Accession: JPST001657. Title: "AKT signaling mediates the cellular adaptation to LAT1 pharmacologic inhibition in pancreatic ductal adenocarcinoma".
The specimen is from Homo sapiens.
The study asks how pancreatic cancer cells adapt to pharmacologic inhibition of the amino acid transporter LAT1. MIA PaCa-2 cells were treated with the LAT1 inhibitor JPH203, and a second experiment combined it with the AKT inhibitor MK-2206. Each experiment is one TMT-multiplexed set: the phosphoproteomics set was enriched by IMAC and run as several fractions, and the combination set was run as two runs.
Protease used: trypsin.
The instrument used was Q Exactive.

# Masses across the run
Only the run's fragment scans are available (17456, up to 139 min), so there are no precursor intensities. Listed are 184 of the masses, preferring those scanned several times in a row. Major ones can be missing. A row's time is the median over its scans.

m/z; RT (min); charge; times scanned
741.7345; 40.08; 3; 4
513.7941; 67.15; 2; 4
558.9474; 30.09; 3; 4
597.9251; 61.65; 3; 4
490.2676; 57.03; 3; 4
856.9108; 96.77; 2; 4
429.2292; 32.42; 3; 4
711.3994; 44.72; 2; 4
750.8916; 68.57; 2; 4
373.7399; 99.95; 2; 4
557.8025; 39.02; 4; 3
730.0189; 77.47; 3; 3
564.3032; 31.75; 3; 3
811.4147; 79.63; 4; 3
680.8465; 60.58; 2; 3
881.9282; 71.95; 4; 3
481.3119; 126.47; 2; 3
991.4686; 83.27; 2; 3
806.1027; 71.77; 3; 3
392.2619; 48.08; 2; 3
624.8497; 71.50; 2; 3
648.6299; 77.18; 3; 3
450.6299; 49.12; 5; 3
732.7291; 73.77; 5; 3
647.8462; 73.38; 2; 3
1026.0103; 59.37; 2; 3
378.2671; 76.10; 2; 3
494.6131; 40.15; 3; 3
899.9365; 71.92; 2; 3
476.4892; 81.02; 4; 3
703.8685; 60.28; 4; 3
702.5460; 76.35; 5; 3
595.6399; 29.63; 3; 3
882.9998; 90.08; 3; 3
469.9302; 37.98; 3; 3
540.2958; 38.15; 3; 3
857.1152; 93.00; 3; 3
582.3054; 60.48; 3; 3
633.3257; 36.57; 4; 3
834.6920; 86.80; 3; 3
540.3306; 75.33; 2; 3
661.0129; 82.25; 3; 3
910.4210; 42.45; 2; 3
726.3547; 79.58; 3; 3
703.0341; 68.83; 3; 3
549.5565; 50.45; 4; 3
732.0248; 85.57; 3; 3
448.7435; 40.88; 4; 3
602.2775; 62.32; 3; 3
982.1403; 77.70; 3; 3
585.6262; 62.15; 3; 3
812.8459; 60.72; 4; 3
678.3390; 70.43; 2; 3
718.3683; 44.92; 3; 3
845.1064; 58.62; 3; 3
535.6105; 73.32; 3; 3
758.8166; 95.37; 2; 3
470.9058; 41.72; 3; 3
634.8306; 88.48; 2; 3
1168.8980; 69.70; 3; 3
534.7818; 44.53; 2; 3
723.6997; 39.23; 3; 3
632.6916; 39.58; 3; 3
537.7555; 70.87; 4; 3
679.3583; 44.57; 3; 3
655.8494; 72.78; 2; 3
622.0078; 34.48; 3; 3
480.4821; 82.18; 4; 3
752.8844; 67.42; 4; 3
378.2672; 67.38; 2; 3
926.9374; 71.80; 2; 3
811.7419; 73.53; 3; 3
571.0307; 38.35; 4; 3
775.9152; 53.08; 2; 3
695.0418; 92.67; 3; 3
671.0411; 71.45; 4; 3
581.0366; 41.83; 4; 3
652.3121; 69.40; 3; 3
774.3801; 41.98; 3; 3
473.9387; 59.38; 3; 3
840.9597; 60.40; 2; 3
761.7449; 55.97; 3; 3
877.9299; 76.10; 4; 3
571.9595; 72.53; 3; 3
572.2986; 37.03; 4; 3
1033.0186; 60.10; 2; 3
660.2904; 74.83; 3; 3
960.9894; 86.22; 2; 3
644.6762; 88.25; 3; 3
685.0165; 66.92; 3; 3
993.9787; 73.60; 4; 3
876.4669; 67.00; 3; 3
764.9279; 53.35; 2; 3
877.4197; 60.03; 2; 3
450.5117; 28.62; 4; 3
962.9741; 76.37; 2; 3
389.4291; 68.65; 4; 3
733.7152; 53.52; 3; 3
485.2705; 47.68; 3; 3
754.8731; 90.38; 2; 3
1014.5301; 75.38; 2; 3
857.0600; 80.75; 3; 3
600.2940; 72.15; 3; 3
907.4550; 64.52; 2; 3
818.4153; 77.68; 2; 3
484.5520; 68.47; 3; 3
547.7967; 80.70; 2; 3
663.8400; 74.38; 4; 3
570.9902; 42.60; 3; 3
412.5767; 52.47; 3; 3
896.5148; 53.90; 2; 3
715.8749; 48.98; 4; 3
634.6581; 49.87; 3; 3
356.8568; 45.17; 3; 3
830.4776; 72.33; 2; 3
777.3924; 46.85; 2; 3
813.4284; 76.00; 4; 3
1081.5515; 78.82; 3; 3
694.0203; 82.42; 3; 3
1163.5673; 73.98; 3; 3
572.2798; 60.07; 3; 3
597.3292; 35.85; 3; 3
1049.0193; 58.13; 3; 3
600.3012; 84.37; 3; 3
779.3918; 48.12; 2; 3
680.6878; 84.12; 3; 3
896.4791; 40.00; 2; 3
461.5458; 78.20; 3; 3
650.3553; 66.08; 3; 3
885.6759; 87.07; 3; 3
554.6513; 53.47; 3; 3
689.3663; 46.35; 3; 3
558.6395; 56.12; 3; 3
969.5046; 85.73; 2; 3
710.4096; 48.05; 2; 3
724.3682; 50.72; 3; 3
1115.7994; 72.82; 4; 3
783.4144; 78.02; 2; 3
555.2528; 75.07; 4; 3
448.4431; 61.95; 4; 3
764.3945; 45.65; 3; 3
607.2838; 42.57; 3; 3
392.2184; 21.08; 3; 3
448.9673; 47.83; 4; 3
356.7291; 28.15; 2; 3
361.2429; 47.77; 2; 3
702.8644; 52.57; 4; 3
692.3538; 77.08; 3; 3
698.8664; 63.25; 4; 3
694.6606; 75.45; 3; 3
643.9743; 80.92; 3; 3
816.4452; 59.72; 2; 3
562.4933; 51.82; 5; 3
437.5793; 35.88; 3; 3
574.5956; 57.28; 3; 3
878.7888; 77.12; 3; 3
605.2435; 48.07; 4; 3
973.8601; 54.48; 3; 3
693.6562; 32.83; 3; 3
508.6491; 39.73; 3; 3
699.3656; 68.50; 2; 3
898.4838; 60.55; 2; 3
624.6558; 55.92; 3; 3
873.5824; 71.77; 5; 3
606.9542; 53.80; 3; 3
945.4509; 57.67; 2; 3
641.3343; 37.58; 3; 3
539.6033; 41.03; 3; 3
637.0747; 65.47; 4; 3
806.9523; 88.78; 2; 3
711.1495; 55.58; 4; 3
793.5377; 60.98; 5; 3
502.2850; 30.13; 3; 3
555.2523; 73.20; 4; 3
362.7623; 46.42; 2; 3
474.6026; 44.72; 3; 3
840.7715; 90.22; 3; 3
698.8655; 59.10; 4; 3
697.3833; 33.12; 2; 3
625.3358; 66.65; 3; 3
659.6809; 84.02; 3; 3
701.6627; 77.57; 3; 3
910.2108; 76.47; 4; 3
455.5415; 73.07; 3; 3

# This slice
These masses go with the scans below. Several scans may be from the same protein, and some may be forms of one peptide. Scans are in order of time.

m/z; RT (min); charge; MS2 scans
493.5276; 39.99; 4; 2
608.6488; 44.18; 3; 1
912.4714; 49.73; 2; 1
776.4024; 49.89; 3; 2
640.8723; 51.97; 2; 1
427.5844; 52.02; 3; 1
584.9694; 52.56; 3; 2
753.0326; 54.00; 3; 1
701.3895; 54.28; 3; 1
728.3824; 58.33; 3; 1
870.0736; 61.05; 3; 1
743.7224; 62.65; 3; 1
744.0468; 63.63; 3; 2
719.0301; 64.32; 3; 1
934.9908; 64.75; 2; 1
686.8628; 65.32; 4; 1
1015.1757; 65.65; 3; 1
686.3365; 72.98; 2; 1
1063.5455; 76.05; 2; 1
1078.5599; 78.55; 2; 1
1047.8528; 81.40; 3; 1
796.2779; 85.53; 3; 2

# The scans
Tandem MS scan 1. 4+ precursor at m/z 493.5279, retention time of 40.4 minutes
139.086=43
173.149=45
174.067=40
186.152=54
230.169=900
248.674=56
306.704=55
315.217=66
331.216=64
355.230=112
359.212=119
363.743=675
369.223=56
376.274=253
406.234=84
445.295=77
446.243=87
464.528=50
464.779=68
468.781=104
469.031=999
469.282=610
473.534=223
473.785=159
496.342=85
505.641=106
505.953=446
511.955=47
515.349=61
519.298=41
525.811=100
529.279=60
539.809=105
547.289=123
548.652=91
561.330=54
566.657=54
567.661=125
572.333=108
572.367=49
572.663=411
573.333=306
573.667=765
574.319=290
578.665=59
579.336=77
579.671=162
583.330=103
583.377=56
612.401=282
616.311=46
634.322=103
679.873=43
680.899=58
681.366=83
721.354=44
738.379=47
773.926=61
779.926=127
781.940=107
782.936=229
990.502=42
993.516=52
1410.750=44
Assigned peaks:
ion	m/z
y1	376.274
y3 2+	315.217
y4 2+	363.743
b1	359.212
b2	446.243
b3	547.289
b4	634.322
b5	721.354
b6 2+	539.809
y2-NH3	515.349
y3-NH3	612.401
y3-NH3 2+	306.704
y4-NH3 2+	355.230
b3-H2O	529.279
b4-H2O	616.311
b7-H3PO4 2+	574.319
a1	331.216
a3	519.298
precursor-H3PO4 4+	469.031
whole tag	230.169
precursor-H3PO4 4+ isotope	469.282
Rank 1: (tmt)-ESTSSK(tmt)S(ph)PPRK(tmt) (secure)

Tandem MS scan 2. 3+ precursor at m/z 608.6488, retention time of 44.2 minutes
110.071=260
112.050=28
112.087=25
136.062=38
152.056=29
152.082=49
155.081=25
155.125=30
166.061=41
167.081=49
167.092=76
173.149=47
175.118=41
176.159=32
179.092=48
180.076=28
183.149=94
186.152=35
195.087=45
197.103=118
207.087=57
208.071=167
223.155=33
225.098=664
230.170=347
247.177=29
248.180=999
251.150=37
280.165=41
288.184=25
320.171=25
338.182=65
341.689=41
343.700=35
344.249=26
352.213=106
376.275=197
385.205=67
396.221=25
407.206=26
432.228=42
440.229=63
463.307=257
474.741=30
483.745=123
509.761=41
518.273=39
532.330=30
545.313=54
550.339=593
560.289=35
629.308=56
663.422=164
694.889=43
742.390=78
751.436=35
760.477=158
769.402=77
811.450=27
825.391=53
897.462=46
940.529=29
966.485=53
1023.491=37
Assigned peaks:
ion	m/z
y1	376.275
y2	463.307
y3	550.339
y4	663.422
y5	760.477
b5	769.402
b5 2+	385.205
b6	897.462
y2-H2O 2+	223.155
y3-H2O	532.330
b6-H2O 2+	440.229
b7-H3PO4	966.485
b7-H3PO4 2+	483.745
internal HIS-H2O	320.171
internal HIS	338.182
H immonium	110.071
whole tag	230.170
Rank 1: (tmt)-SHISDQS(ph)PLSSK(tmt) (secure)

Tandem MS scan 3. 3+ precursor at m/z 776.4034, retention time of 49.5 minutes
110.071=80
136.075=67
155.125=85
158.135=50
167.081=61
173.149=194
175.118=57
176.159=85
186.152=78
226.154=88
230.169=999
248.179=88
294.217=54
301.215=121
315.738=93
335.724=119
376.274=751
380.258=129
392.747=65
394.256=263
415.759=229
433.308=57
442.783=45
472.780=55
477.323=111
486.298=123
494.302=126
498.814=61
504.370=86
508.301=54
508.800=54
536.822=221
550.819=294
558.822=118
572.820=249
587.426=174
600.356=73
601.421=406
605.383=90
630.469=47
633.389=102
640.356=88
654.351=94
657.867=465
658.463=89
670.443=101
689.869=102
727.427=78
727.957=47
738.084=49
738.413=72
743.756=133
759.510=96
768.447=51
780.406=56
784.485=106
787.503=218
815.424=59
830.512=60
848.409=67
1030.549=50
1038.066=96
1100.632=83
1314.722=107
Assigned peaks:
ion	m/z
y1	376.274
y2	477.323
y3	605.383
y4	848.409
b4	830.512
b4 2+	415.759
b6 2+	472.780
b7 2+	508.301
b8 2+	572.820
b9 2+	654.351
b10 2+	689.869
Y immonium	136.075
whole tag	230.169
b7 2+ isotope	508.800
Rank 1: (tmt)-GK(tmt)ADGGAEYATY(ph)QTK(tmt) (favoured) / (tmt)-GK(tmt)ADGGAEYAT(ph)YQTK(tmt) (outside chance)
Same sequence; the site is what is uncertain.

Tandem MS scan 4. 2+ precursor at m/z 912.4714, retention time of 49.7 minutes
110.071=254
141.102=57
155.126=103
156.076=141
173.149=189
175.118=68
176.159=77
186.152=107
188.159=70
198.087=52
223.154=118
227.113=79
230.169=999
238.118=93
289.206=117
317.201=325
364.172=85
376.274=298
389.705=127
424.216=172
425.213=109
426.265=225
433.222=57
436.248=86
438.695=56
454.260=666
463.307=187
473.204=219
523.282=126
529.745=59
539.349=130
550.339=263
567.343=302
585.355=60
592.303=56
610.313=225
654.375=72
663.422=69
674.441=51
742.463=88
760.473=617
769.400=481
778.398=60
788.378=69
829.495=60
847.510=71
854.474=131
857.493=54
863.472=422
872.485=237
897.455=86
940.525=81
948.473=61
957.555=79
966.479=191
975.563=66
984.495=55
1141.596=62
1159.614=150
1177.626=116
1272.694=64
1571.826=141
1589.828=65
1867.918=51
The same neutral mass as scan 2, at another charge, but 6 min later. The peaks in common include scan 2's b5, b6, y1, y2, y3, y4 and y5.
Assigned peaks:
ion	m/z
y1	376.274
y2	463.307
y3	550.339
y4	663.422
y5	760.473
b1	317.201
b2	454.260
b3	567.343
b4	654.375
b5	769.400
b6	897.455
y5-H2O	742.463
y6-H3PO4	829.495
y7-H3PO4	957.555
y9-H3PO4	1159.614
y10-H3PO4	1272.694
b2-H2O	436.248
b7-H3PO4	966.479
a1	289.206
a2	426.265
a3	539.349
precursor-H3PO4 2+	863.472
H immonium	110.071
whole tag	230.169
Rank 1: (tmt)-SHISDQS(ph)PLSSK(tmt) (secure)

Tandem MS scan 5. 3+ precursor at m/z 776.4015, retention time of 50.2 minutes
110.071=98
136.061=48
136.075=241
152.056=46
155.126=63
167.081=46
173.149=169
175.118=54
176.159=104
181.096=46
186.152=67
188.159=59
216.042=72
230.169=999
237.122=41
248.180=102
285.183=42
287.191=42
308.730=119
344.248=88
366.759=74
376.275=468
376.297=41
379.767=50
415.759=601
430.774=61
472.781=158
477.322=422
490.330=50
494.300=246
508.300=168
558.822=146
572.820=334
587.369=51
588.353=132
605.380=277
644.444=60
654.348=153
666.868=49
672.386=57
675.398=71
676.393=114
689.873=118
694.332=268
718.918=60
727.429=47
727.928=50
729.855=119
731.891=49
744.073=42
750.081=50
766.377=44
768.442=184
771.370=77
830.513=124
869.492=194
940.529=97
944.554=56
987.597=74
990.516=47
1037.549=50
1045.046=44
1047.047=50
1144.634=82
Assigned peaks:
ion	m/z
y1	376.275
y2	477.322
y3	605.380
y4	768.442
y5	869.492
y6	940.529
b1	287.191
b2	644.444
b4	830.513
b4 2+	415.759
b6	944.554
b6 2+	472.781
b7 2+	508.300
b8	1144.634
b8 2+	572.820
b9 2+	694.332
b10 2+	729.855
y3-H2O	587.369
y3-NH3	588.353
b11-H2O 2+	771.370
Y immonium	136.075
Y(ph) immonium	216.042
whole tag	230.169
Rank 1: (tmt)-GK(tmt)ADGGAEY(ph)ATYQTK(tmt) (secure)

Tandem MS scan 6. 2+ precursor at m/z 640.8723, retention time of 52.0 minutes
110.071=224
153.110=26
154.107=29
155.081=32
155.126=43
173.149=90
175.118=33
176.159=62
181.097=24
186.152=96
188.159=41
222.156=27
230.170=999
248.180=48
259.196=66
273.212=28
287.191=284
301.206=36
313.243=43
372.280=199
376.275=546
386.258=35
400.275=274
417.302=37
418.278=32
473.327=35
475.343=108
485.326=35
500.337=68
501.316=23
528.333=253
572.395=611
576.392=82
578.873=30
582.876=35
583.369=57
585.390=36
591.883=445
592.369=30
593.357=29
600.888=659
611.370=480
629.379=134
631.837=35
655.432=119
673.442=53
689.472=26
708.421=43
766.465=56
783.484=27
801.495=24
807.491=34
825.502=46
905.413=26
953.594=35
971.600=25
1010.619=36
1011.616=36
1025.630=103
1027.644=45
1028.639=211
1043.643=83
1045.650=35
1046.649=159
Assigned peaks:
ion	m/z
y1	376.275
y2	475.343
y3	572.395
b1	287.191
b2	400.275
b3	528.333
y4-H3PO4	655.432
y5-H3PO4	783.484
b4-H3PO4	611.370
b5-H3PO4	708.421
b6-H3PO4	807.491
a1	259.196
a2	372.280
a3	500.337
precursor-H3PO4 2+	591.883
whole tag	230.170
Rank 1: (tmt)-GLQT(ph)PVK(tmt) (secure)

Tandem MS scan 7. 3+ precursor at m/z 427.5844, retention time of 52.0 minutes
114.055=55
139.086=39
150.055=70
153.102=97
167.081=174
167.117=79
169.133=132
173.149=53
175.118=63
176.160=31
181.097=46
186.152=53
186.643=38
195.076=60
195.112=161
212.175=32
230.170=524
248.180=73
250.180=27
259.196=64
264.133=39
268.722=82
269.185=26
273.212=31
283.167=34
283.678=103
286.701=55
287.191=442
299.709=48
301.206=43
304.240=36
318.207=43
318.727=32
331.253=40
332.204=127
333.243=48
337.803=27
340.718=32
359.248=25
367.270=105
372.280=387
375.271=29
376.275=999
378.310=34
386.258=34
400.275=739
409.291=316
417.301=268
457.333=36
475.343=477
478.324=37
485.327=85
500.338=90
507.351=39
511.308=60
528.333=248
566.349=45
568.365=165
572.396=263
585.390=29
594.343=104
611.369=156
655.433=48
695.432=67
Same neutral mass as scan 6, at another charge and at about the same time. Recurring here: that scan's b1, b2, b3, y1, y2 and y3.
Assigned peaks:
ion	m/z
y1	376.275
y2	475.343
y3	572.396
y3 2+	286.701
b1	287.191
b2	400.275
b3	528.333
y1-NH3	359.248
y2-H2O	457.333
y4-H3PO4	655.433
b3-NH3	511.308
b4-H3PO4	611.369
a1	259.196
a2	372.280
a3	500.338
whole tag	230.170
Rank 1: (tmt)-GLQT(ph)PVK(tmt) (secure)

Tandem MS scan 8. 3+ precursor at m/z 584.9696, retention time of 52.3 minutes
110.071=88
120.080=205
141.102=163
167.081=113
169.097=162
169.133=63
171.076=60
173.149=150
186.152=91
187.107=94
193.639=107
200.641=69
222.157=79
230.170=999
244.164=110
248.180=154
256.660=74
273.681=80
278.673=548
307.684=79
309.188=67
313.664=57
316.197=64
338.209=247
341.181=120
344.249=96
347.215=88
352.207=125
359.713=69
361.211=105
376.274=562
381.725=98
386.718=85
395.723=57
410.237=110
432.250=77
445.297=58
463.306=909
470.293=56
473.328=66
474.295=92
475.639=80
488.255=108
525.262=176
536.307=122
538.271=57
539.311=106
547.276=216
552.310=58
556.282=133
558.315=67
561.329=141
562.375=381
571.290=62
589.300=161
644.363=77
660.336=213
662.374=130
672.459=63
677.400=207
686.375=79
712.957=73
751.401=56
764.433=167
Assigned peaks:
ion	m/z
y1	376.274
y2	463.306
y3	562.375
y4	677.400
y5	764.433
b1 2+	193.639
b2 2+	244.164
y2-H2O	445.297
b2-NH3	470.293
b3-H3PO4 2+	278.673
b4-H3PO4 2+	352.207
b5-H3PO4 2+	395.723
b8-H3PO4 2+	547.276
precursor-H3PO4 3+	552.310
F immonium	120.080
whole tag	230.170
Rank 1: (tmt)-RTS(ph)FSTSDVSK(tmt) (probable)

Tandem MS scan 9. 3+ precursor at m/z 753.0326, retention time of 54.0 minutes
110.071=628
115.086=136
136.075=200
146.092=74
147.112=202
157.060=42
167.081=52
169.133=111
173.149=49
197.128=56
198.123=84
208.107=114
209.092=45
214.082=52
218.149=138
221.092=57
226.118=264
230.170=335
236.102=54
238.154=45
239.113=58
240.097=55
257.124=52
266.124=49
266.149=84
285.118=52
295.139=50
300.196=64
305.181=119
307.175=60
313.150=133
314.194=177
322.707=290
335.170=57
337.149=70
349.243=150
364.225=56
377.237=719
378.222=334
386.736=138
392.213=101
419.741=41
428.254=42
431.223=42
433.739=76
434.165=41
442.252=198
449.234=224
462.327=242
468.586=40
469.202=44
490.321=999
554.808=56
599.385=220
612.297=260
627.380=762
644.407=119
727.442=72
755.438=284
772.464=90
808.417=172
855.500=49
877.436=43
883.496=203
Assigned peaks: no assignments
Rank 1: unassigned

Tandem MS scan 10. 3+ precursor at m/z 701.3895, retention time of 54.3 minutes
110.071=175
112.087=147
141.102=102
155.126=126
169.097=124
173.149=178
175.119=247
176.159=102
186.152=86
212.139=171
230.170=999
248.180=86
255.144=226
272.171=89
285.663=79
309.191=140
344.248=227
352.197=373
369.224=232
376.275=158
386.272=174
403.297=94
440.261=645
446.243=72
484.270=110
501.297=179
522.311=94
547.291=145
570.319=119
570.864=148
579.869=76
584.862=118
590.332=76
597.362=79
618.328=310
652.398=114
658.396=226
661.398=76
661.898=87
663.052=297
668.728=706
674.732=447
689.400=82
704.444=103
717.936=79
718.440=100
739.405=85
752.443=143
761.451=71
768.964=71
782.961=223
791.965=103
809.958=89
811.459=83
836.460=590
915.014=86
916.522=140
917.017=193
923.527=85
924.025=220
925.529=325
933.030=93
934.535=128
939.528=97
Assigned peaks:
ion	m/z
y1	175.119
y2	272.171
y3	369.224
y4	440.261
y7	739.405
y8	836.460
y9 2+	597.362
y10 2+	661.398
y11 2+	717.936
b1	386.272
b2	501.297
y2-NH3	255.144
y3-NH3	352.197
y12-H3PO4 2+	752.443
y13-H3PO4 2+	809.958
b2-NH3	484.270
b3-H3PO4	570.319
b3-H3PO4 2+	285.663
b5-H3PO4	811.459
b6-H3PO4 2+	584.862
b8-H3PO4 2+	661.898
b9-H3PO4 2+	718.440
b10-H3PO4 2+	782.961
precursor-H3PO4 3+	668.728
internal AP-CO	141.102
internal AP	169.097
R-NH3 immonium	112.087
whole tag	230.170
Rank 1: (tmt)-RDS(ph)LQK(tmt)PGLEAPPR (secure)

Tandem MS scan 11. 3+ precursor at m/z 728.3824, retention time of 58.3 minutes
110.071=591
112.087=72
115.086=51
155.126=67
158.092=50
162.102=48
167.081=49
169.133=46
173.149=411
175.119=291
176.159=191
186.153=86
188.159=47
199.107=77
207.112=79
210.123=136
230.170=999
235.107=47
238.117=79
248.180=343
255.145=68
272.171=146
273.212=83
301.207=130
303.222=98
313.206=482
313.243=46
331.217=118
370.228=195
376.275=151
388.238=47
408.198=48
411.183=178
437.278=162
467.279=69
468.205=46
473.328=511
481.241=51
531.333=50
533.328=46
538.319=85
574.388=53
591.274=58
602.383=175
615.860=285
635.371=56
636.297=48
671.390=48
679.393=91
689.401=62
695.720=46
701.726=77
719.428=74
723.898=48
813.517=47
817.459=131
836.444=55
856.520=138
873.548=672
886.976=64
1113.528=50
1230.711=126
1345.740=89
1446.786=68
Assigned peaks:
ion	m/z
y1	175.119
y2	272.171
y5	873.548
y5 2+	437.278
y9	1230.711
y9 2+	615.860
b1	411.183
y1-NH3	158.092
y2-NH3	255.145
y5-NH3	856.520
b3-H2O	591.274
internal PFK(tmt)	602.383
R-NH3 immonium	112.087
whole tag	230.170
Rank 1: (tmt)-T(ph)PTQTNGSNVPFK(tmt)PR at M+1 (uncertain) / (tmt)-TPTQT(ph)N(deam)GSNVPFK(tmt)PR (outside chance)

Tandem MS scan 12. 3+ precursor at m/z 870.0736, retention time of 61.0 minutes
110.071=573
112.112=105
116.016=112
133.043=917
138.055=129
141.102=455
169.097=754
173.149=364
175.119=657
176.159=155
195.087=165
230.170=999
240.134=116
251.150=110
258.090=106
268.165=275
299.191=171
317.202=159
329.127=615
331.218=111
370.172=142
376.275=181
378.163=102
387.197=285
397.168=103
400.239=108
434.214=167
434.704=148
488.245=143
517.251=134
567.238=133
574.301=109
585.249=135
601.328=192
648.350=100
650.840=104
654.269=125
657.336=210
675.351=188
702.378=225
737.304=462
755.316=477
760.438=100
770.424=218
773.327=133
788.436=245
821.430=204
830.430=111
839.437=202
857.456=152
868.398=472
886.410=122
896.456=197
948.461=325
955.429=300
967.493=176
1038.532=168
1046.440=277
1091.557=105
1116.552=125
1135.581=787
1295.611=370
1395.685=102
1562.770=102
Assigned peaks:
ion	m/z
y1	175.119
y3	387.197
y4	488.245
y5	601.328
y6	702.378
y7	839.437
y8	896.456
y9	967.493
y10	1038.532
y11	1135.581
y12	1295.611
y15	1562.770
b1	317.202
b3	585.249
b5	773.327
b6	886.410
b7	1046.440
y3-NH3	370.172
y7-H2O	821.430
b2-H3PO4	400.239
b3-H2O	567.238
b4-H3PO4	574.301
b4-H2O	654.269
b5-H3PO4	675.351
b5-H2O	755.316
b6-H3PO4	788.436
b6-H2O	868.398
b7-H3PO4	948.461
b9-H3PO4	1116.552
internal PA-CO	141.102
internal PA	169.097
internal GH	195.087
internal PAA	240.134
internal C(cam)P	258.090
internal PAV	268.165
internal C(cam)PA	329.127
internal PAAGH	434.214
H immonium	110.071
C(cam) immonium	133.043
whole tag	230.170
Rank 1: (tmt)-ST(ph)SSTLC(cam)PAVC(cam)PAAGHTLTPDR (uncertain) / (tmt)-S(ph)TSSTLC(cam)PAVC(cam)PAAGHTLTPDR (uncertain) / (tmt)-STS(ph)STLC(cam)PAVC(cam)PAAGHTLTPDR (outside chance)
Same sequence; the site is what is uncertain.

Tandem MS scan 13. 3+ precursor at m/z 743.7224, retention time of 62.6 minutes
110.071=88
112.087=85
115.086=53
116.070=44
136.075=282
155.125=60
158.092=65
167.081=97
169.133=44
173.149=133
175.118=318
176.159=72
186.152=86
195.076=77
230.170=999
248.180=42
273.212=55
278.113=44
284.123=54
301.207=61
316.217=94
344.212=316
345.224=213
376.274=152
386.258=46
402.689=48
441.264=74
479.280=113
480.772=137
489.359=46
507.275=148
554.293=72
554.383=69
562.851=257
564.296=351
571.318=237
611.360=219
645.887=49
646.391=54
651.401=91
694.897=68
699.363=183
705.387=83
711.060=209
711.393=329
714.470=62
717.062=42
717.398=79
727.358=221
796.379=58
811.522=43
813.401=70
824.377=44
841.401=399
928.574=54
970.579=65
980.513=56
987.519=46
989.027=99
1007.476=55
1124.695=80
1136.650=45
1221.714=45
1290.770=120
Assigned peaks:
ion	m/z
y1	175.118
y3	345.224
y5	571.318
y6	928.574
y8	1124.695
y8 2+	562.851
b1	344.212
b2	507.275
b3	564.296
b4	727.358
b5	841.401
y1-NH3	158.092
y5-NH3	554.293
y10-H3PO4	1290.770
y10-H3PO4 2+	645.887
b5-NH3	824.377
b7-H3PO4	1007.476
a1	316.217
a2	479.280
a4	699.363
precursor-H3PO4 3+	711.060
internal YN	278.113
internal PEG	284.123
internal PVK(tmt)	554.383
R-NH3 immonium	112.087
Y immonium	136.075
whole tag	230.170
y10-H3PO4 2+ isotope	646.391
precursor-H3PO4 3+ isotope	711.393
Rank 1: (tmt)-NYGYNPS(ph)PVK(tmt)PEGLR (secure)

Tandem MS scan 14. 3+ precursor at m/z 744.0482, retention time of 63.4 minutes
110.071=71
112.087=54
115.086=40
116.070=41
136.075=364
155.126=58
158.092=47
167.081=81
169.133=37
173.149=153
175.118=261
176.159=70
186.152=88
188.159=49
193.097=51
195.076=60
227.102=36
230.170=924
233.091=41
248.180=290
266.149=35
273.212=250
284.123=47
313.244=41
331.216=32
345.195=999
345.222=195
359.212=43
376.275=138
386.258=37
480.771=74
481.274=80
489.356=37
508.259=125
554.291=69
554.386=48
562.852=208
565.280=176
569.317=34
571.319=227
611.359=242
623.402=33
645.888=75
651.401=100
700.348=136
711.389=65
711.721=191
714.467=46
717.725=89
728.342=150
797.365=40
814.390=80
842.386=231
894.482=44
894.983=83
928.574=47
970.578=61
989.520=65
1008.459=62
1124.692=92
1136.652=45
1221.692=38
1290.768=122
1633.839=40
Assigned peaks:
ion	m/z
y1	175.118
y3	345.222
y5	571.319
y6	928.574
y8	1124.692
y8 2+	562.852
y1-NH3	158.092
y5-NH3	554.291
y10-H3PO4	1290.768
y10-H3PO4 2+	645.888
y14-H3PO4 2+	894.482
internal PEG	284.123
internal PVK(tmt)	554.386
R-NH3 immonium	112.087
Y immonium	136.075
whole tag	230.170
y14-H3PO4 2+ isotope	894.983
Rank 1: (tmt)-NYGYNPS(ph)PVK(tmt)PEGLR at M+1 (uncertain) / (tmt)-N(deam)Y(ph)GYNPSPVK(tmt)PEGLR (outside chance)

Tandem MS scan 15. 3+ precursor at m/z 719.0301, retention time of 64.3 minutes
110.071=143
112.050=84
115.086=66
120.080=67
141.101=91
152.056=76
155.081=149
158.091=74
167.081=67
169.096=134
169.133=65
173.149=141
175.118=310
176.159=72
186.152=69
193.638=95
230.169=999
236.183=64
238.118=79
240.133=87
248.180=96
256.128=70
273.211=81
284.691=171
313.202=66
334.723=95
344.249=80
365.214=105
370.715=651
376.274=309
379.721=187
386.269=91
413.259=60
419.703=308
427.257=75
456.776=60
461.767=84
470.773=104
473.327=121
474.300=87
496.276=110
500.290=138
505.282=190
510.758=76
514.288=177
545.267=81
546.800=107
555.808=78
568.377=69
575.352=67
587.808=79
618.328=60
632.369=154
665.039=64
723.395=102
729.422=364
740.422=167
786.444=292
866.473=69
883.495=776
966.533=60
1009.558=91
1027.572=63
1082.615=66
Assigned peaks:
ion	m/z
y1	175.118
y4	474.300
y5	575.352
y6	632.369
y7	729.422
y7 2+	365.214
y8	786.444
y9	883.495
b1	386.269
b1 2+	193.638
b5 2+	419.703
y1-NH3	158.091
y9-NH3	866.473
y10-CH4SO	966.533
b3-H3PO4	568.377
b3-H3PO4 2+	284.691
b4-H3PO4 2+	313.202
b5-H3PO4	740.422
b5-H3PO4 2+	370.715
b6-H3PO4 2+	427.257
b7-H3PO4 2+	470.773
b7-H2O 2+	510.758
b8-H3PO4	1027.572
b8-H3PO4 2+	514.288
b9-H3PO4 2+	587.808
internal PG	155.081
internal PGT-H2O	238.118
internal PGT	256.128
whole tag	230.169
Rank 1: (tmt)-RLS(ph)GDLSSM(ox)PGPGTLSVR (secure)

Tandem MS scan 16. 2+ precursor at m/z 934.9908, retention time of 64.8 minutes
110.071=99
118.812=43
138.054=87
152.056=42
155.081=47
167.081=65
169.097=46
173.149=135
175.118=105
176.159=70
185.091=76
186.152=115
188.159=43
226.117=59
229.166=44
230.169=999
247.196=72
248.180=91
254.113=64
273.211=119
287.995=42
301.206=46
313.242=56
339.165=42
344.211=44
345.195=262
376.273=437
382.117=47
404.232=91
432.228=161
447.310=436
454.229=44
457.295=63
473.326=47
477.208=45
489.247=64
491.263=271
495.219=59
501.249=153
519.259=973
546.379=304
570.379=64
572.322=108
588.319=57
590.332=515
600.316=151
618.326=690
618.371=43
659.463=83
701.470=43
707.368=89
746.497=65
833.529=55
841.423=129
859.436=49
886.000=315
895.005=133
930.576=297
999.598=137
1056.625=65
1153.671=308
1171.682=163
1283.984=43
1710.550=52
Assigned peaks:
ion	m/z
y1	376.273
y2	447.310
y3	546.379
y4	659.463
y5	746.497
y6	833.529
y7	930.576
b1	345.195
b2	432.228
b3	519.259
b4	618.326
y8-H3PO4	999.598
y9-H3PO4	1056.625
y10-H3PO4	1153.671
b3-H2O	501.249
b4-H2O	600.316
b7-H3PO4	841.423
a2	404.232
a3	491.263
a4	590.332
precursor-H3PO4 2+	886.000
internal PG	155.081
internal PS-H2O	167.081
internal PS	185.091
whole tag	230.169
Rank 1: (tmt)-DSSVPGS(ph)PSSIVAK(tmt) (secure)

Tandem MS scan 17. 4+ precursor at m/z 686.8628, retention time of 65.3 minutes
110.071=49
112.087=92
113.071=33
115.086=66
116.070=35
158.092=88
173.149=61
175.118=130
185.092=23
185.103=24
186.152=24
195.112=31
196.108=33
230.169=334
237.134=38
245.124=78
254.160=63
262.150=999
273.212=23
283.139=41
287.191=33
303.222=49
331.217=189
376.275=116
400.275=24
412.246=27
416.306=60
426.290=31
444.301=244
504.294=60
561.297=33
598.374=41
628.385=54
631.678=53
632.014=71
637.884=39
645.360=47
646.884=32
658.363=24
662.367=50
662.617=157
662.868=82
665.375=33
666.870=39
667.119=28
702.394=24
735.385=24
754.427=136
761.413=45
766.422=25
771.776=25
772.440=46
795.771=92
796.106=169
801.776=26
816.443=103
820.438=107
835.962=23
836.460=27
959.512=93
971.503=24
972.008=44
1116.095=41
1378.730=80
Assigned peaks:
ion	m/z
y1	175.118
y2	262.150
y5	561.297
y7	761.413
y9	959.512
y15 2+	820.438
y17 3+	631.678
b1	331.217
b2	444.301
b4	628.385
y1-NH3	158.092
y2-NH3	245.124
b2-H2O	426.290
b6-H3PO4	754.427
b8-H3PO4 2+	504.294
b11-H3PO4 2+	645.360
b13-H3PO4 2+	766.422
a1	303.222
a2	416.306
precursor-H3PO4 4+	662.367
internal PS	185.092
internal PR	254.160
internal PGQ	283.139
R-NH3 immonium	112.087
whole tag	230.169
y17 3+ isotope	632.014
Rank 1: (tmt)-TLPSGS(ph)PRPGQLERPTSLALDSR (secure)

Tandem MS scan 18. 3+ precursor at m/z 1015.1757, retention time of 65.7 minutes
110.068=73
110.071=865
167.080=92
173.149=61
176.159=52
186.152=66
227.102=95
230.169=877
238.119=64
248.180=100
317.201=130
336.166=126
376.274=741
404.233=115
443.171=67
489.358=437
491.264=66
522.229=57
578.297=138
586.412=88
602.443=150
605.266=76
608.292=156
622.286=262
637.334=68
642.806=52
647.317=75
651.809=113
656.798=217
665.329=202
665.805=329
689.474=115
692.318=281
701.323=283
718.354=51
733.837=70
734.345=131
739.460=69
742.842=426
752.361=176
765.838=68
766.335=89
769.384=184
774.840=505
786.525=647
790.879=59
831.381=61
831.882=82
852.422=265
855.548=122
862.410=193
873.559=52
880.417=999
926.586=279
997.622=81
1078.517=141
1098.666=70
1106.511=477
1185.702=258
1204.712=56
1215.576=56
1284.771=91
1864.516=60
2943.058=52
Assigned peaks:
ion	m/z
y1	376.274
y2	489.358
y3	602.443
y4	689.474
y5	786.525
b1	317.201
b2	404.233
b3	491.264
b4	578.297
b5	665.329
b6	752.361
b7	880.417
b9	1106.511
b10 2+	622.286
b11 2+	665.805
b12 2+	701.323
b13 2+	774.840
b14 2+	831.381
y6-H3PO4	855.548
y7-H3PO4	926.586
y8-H3PO4	997.622
y9-H3PO4	1098.666
y10-H3PO4	1185.702
y11-H3PO4	1284.771
b5-H2O	647.317
b6-H2O	734.345
b7-H2O	862.410
b11-H2O 2+	656.798
b12-H2O 2+	692.318
b13-H2O 2+	765.838
b13-NH3 2+	766.335
a5	637.334
a7	852.422
a9	1078.517
internal PE	227.102
internal HSAM(ox)	443.171
internal PEHSA	522.229
H immonium	110.071
whole tag	230.169
b14 2+ isotope	831.882
Rank 1: (tmt)-SSSSSSQPEHSAM(ox)LVSTAAS(ph)PSLIK(tmt) (secure)

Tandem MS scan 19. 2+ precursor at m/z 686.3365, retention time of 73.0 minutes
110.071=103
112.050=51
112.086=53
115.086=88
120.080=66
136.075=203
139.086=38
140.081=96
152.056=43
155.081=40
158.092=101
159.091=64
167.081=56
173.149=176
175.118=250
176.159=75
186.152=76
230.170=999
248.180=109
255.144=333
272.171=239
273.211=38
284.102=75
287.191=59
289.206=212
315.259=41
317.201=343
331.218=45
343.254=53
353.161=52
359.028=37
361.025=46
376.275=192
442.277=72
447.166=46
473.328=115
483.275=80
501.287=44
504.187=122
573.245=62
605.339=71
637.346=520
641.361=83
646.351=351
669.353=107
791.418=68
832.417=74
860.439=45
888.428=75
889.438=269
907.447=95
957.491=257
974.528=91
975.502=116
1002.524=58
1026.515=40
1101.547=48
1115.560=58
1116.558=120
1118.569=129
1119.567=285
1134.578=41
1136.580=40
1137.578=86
Assigned peaks:
ion	m/z
y1	175.118
y2	272.171
y4	442.277
y5	605.339
y6	791.418
b1	317.201
y1-NH3	158.092
y2-NH3	255.144
y7-H3PO4	860.439
y8-H3PO4	957.491
b3-H3PO4	483.275
b4-H3PO4	669.353
b5-H3PO4	832.417
b6-H3PO4	889.438
b7-H3PO4	1002.524
a1	289.206
precursor-H3PO4 2+	637.346
R-NH3 immonium	112.086
Y immonium	136.075
W immonium	159.091
whole tag	230.170
Rank 1: (tmt)-SPS(ph)WYGIPR (probable)

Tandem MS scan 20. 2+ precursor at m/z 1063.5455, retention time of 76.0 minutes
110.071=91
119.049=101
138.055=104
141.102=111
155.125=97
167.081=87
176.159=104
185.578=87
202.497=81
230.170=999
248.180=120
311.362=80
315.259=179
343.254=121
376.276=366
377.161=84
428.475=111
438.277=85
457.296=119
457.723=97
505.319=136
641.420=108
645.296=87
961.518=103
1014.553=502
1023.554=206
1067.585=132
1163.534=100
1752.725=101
Assigned peaks: no assignments
Rank 1: no peptide assigned

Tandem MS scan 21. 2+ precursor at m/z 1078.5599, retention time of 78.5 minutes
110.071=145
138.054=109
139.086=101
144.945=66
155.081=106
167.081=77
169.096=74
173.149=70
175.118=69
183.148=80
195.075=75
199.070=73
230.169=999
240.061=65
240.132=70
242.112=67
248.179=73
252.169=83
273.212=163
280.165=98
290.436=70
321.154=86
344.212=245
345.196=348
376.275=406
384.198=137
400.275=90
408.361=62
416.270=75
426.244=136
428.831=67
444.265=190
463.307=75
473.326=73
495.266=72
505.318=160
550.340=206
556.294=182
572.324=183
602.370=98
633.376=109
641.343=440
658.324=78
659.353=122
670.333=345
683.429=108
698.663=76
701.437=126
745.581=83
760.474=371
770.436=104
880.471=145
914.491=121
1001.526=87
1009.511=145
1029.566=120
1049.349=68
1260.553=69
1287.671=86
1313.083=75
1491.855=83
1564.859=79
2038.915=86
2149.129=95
Assigned peaks:
ion	m/z
y1	376.275
y2	463.307
y3	550.340
y5	760.474
b1	345.196
b2	444.265
b3	572.324
b4-H3PO4	641.343
a2	416.270
precursor-H3PO4 2+	1029.566
whole tag	230.169
Rank 1: (tmt)-DVQS(ph)PGFLNEPLSSK(tmt) (secure)

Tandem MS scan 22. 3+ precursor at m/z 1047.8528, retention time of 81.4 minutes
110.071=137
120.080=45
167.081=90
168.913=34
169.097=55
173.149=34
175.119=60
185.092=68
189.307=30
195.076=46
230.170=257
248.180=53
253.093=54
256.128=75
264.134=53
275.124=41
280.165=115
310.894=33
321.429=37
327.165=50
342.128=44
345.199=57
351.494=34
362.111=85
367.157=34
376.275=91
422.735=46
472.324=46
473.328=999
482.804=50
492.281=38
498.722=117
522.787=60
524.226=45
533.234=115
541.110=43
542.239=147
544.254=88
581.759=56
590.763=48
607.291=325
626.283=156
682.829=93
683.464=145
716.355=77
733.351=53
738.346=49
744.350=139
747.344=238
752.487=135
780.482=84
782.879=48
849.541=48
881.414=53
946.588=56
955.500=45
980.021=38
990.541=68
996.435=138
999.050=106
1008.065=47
Assigned peaks:
ion	m/z
y1	376.275
y2	473.328
y4	683.464
y7 2+	522.787
b1	345.199
b3	607.291
b4	744.350
b5	881.414
b6	996.435
b6 2+	498.722
b7 2+	542.239
b8 2+	590.763
b9 2+	626.283
b10 2+	682.829
b11 2+	747.344
y5-H3PO4	752.487
y6-H3PO4	849.541
y7-H3PO4	946.588
b7-H2O 2+	533.234
b8-H2O 2+	581.759
b11-H2O 2+	738.346
a4	716.355
internal SP-H2O	167.081
internal PA	169.097
internal SP	185.092
internal DH	253.093
internal SPA	256.128
internal HH	275.124
internal PPS(ph)	362.111
H immonium	110.071
F immonium	120.080
whole tag	230.170
Rank 1: (tmt)-DFDHHDSPALEVFTEQPPS(ph)PLPK(tmt) (secure)

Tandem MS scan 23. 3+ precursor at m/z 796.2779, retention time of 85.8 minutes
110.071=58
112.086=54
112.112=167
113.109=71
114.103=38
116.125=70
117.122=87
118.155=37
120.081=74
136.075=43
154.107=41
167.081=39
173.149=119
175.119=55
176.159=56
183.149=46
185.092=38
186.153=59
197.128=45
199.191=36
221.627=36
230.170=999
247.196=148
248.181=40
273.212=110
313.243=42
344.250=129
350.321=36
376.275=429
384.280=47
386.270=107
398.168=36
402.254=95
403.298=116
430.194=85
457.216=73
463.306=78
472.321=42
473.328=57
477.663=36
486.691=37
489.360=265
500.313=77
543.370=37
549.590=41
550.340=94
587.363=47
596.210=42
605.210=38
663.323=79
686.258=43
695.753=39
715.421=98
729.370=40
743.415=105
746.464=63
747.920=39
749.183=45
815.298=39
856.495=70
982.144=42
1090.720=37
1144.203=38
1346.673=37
Assigned peaks: no assignments
Rank 1: none found

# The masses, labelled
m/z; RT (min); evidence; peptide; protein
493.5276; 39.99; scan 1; (tmt)-ESTSSK(tmt)S(ph)PPRK(tmt); GTF2I
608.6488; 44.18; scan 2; (tmt)-SHISDQS(ph)PLSSK(tmt); TMPO
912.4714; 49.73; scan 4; (tmt)-SHISDQS(ph)PLSSK(tmt); TMPO
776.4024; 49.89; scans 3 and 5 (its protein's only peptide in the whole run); (tmt)-GK(tmt)ADGGAEY(ph)ATYQTK(tmt); CD46 (or a close relative) (rests on one peptide)
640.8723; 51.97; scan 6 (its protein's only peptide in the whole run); (tmt)-GLQT(ph)PVK(tmt); SYNM (rests on one peptide)
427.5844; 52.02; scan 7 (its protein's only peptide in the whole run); (tmt)-GLQT(ph)PVK(tmt); SYNM (rests on one peptide)
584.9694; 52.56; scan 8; (tmt)-RTS(ph)FSTSDVSK(tmt); MYO9B
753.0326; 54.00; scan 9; unknown; -
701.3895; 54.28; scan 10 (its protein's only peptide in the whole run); (tmt)-RDS(ph)LQK(tmt)PGLEAPPR; LATS2 (rests on one peptide)
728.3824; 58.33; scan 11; (tmt)-T(ph)PTQTNGSNVPFK(tmt)PR at M+1 (only a guess); GTF2I, if the peptide is right
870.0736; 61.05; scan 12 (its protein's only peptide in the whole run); (tmt)-ST(ph)SSTLC(cam)PAVC(cam)PAAGHTLTPDR (site uncertain); RAB3IL1 (rests on one peptide)
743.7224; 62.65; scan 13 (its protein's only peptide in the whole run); (tmt)-NYGYNPS(ph)PVK(tmt)PEGLR; SETDB1 (rests on one peptide)
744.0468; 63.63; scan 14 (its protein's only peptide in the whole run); (tmt)-NYGYNPS(ph)PVK(tmt)PEGLR at M+1 (uncertain); SETDB1, if the peptide is right (rests on one peptide)
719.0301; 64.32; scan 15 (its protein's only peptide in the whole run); (tmt)-RLS(ph)GDLSSM(ox)PGPGTLSVR; MLXIPL (rests on one peptide)
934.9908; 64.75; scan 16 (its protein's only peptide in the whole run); (tmt)-DSSVPGS(ph)PSSIVAK(tmt); DMTN (rests on one peptide)
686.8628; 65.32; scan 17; (tmt)-TLPSGS(ph)PRPGQLERPTSLALDSR; MYO9B
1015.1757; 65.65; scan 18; (tmt)-SSSSSSQPEHSAM(ox)LVSTAAS(ph)PSLIK(tmt); TMPO
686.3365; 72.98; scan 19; (tmt)-SPS(ph)WYGIPR; GTF2I
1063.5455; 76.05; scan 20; unknown; -
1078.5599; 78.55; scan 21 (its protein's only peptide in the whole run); (tmt)-DVQS(ph)PGFLNEPLSSK(tmt); KNL1 (rests on one peptide)
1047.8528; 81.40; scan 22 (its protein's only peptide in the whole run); (tmt)-DFDHHDSPALEVFTEQPPS(ph)PLPK(tmt); TMEM131 (rests on one peptide)
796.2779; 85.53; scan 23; unknown; -

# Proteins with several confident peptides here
- Scans 1 and 19: 2 peptides of General transcription factor II-I (GTF2I, P78347). These scans cover residues 515-523 and 817-827 of its 998 residues. Scan 11 may belong here too.
- Scans 2, 4 and 18: 2 peptides of Lamina-associated polypeptide 2, isoform alpha (TMPO, P42166). These scans cover residues 291-315 and 345-356 of its 694 residues.
- Scans 8 and 17: 2 peptides of Unconventional myosin-IXb (MYO9B, Q13459). These scans cover residues 1237-1259 and 1352-1362 of its 2157 residues.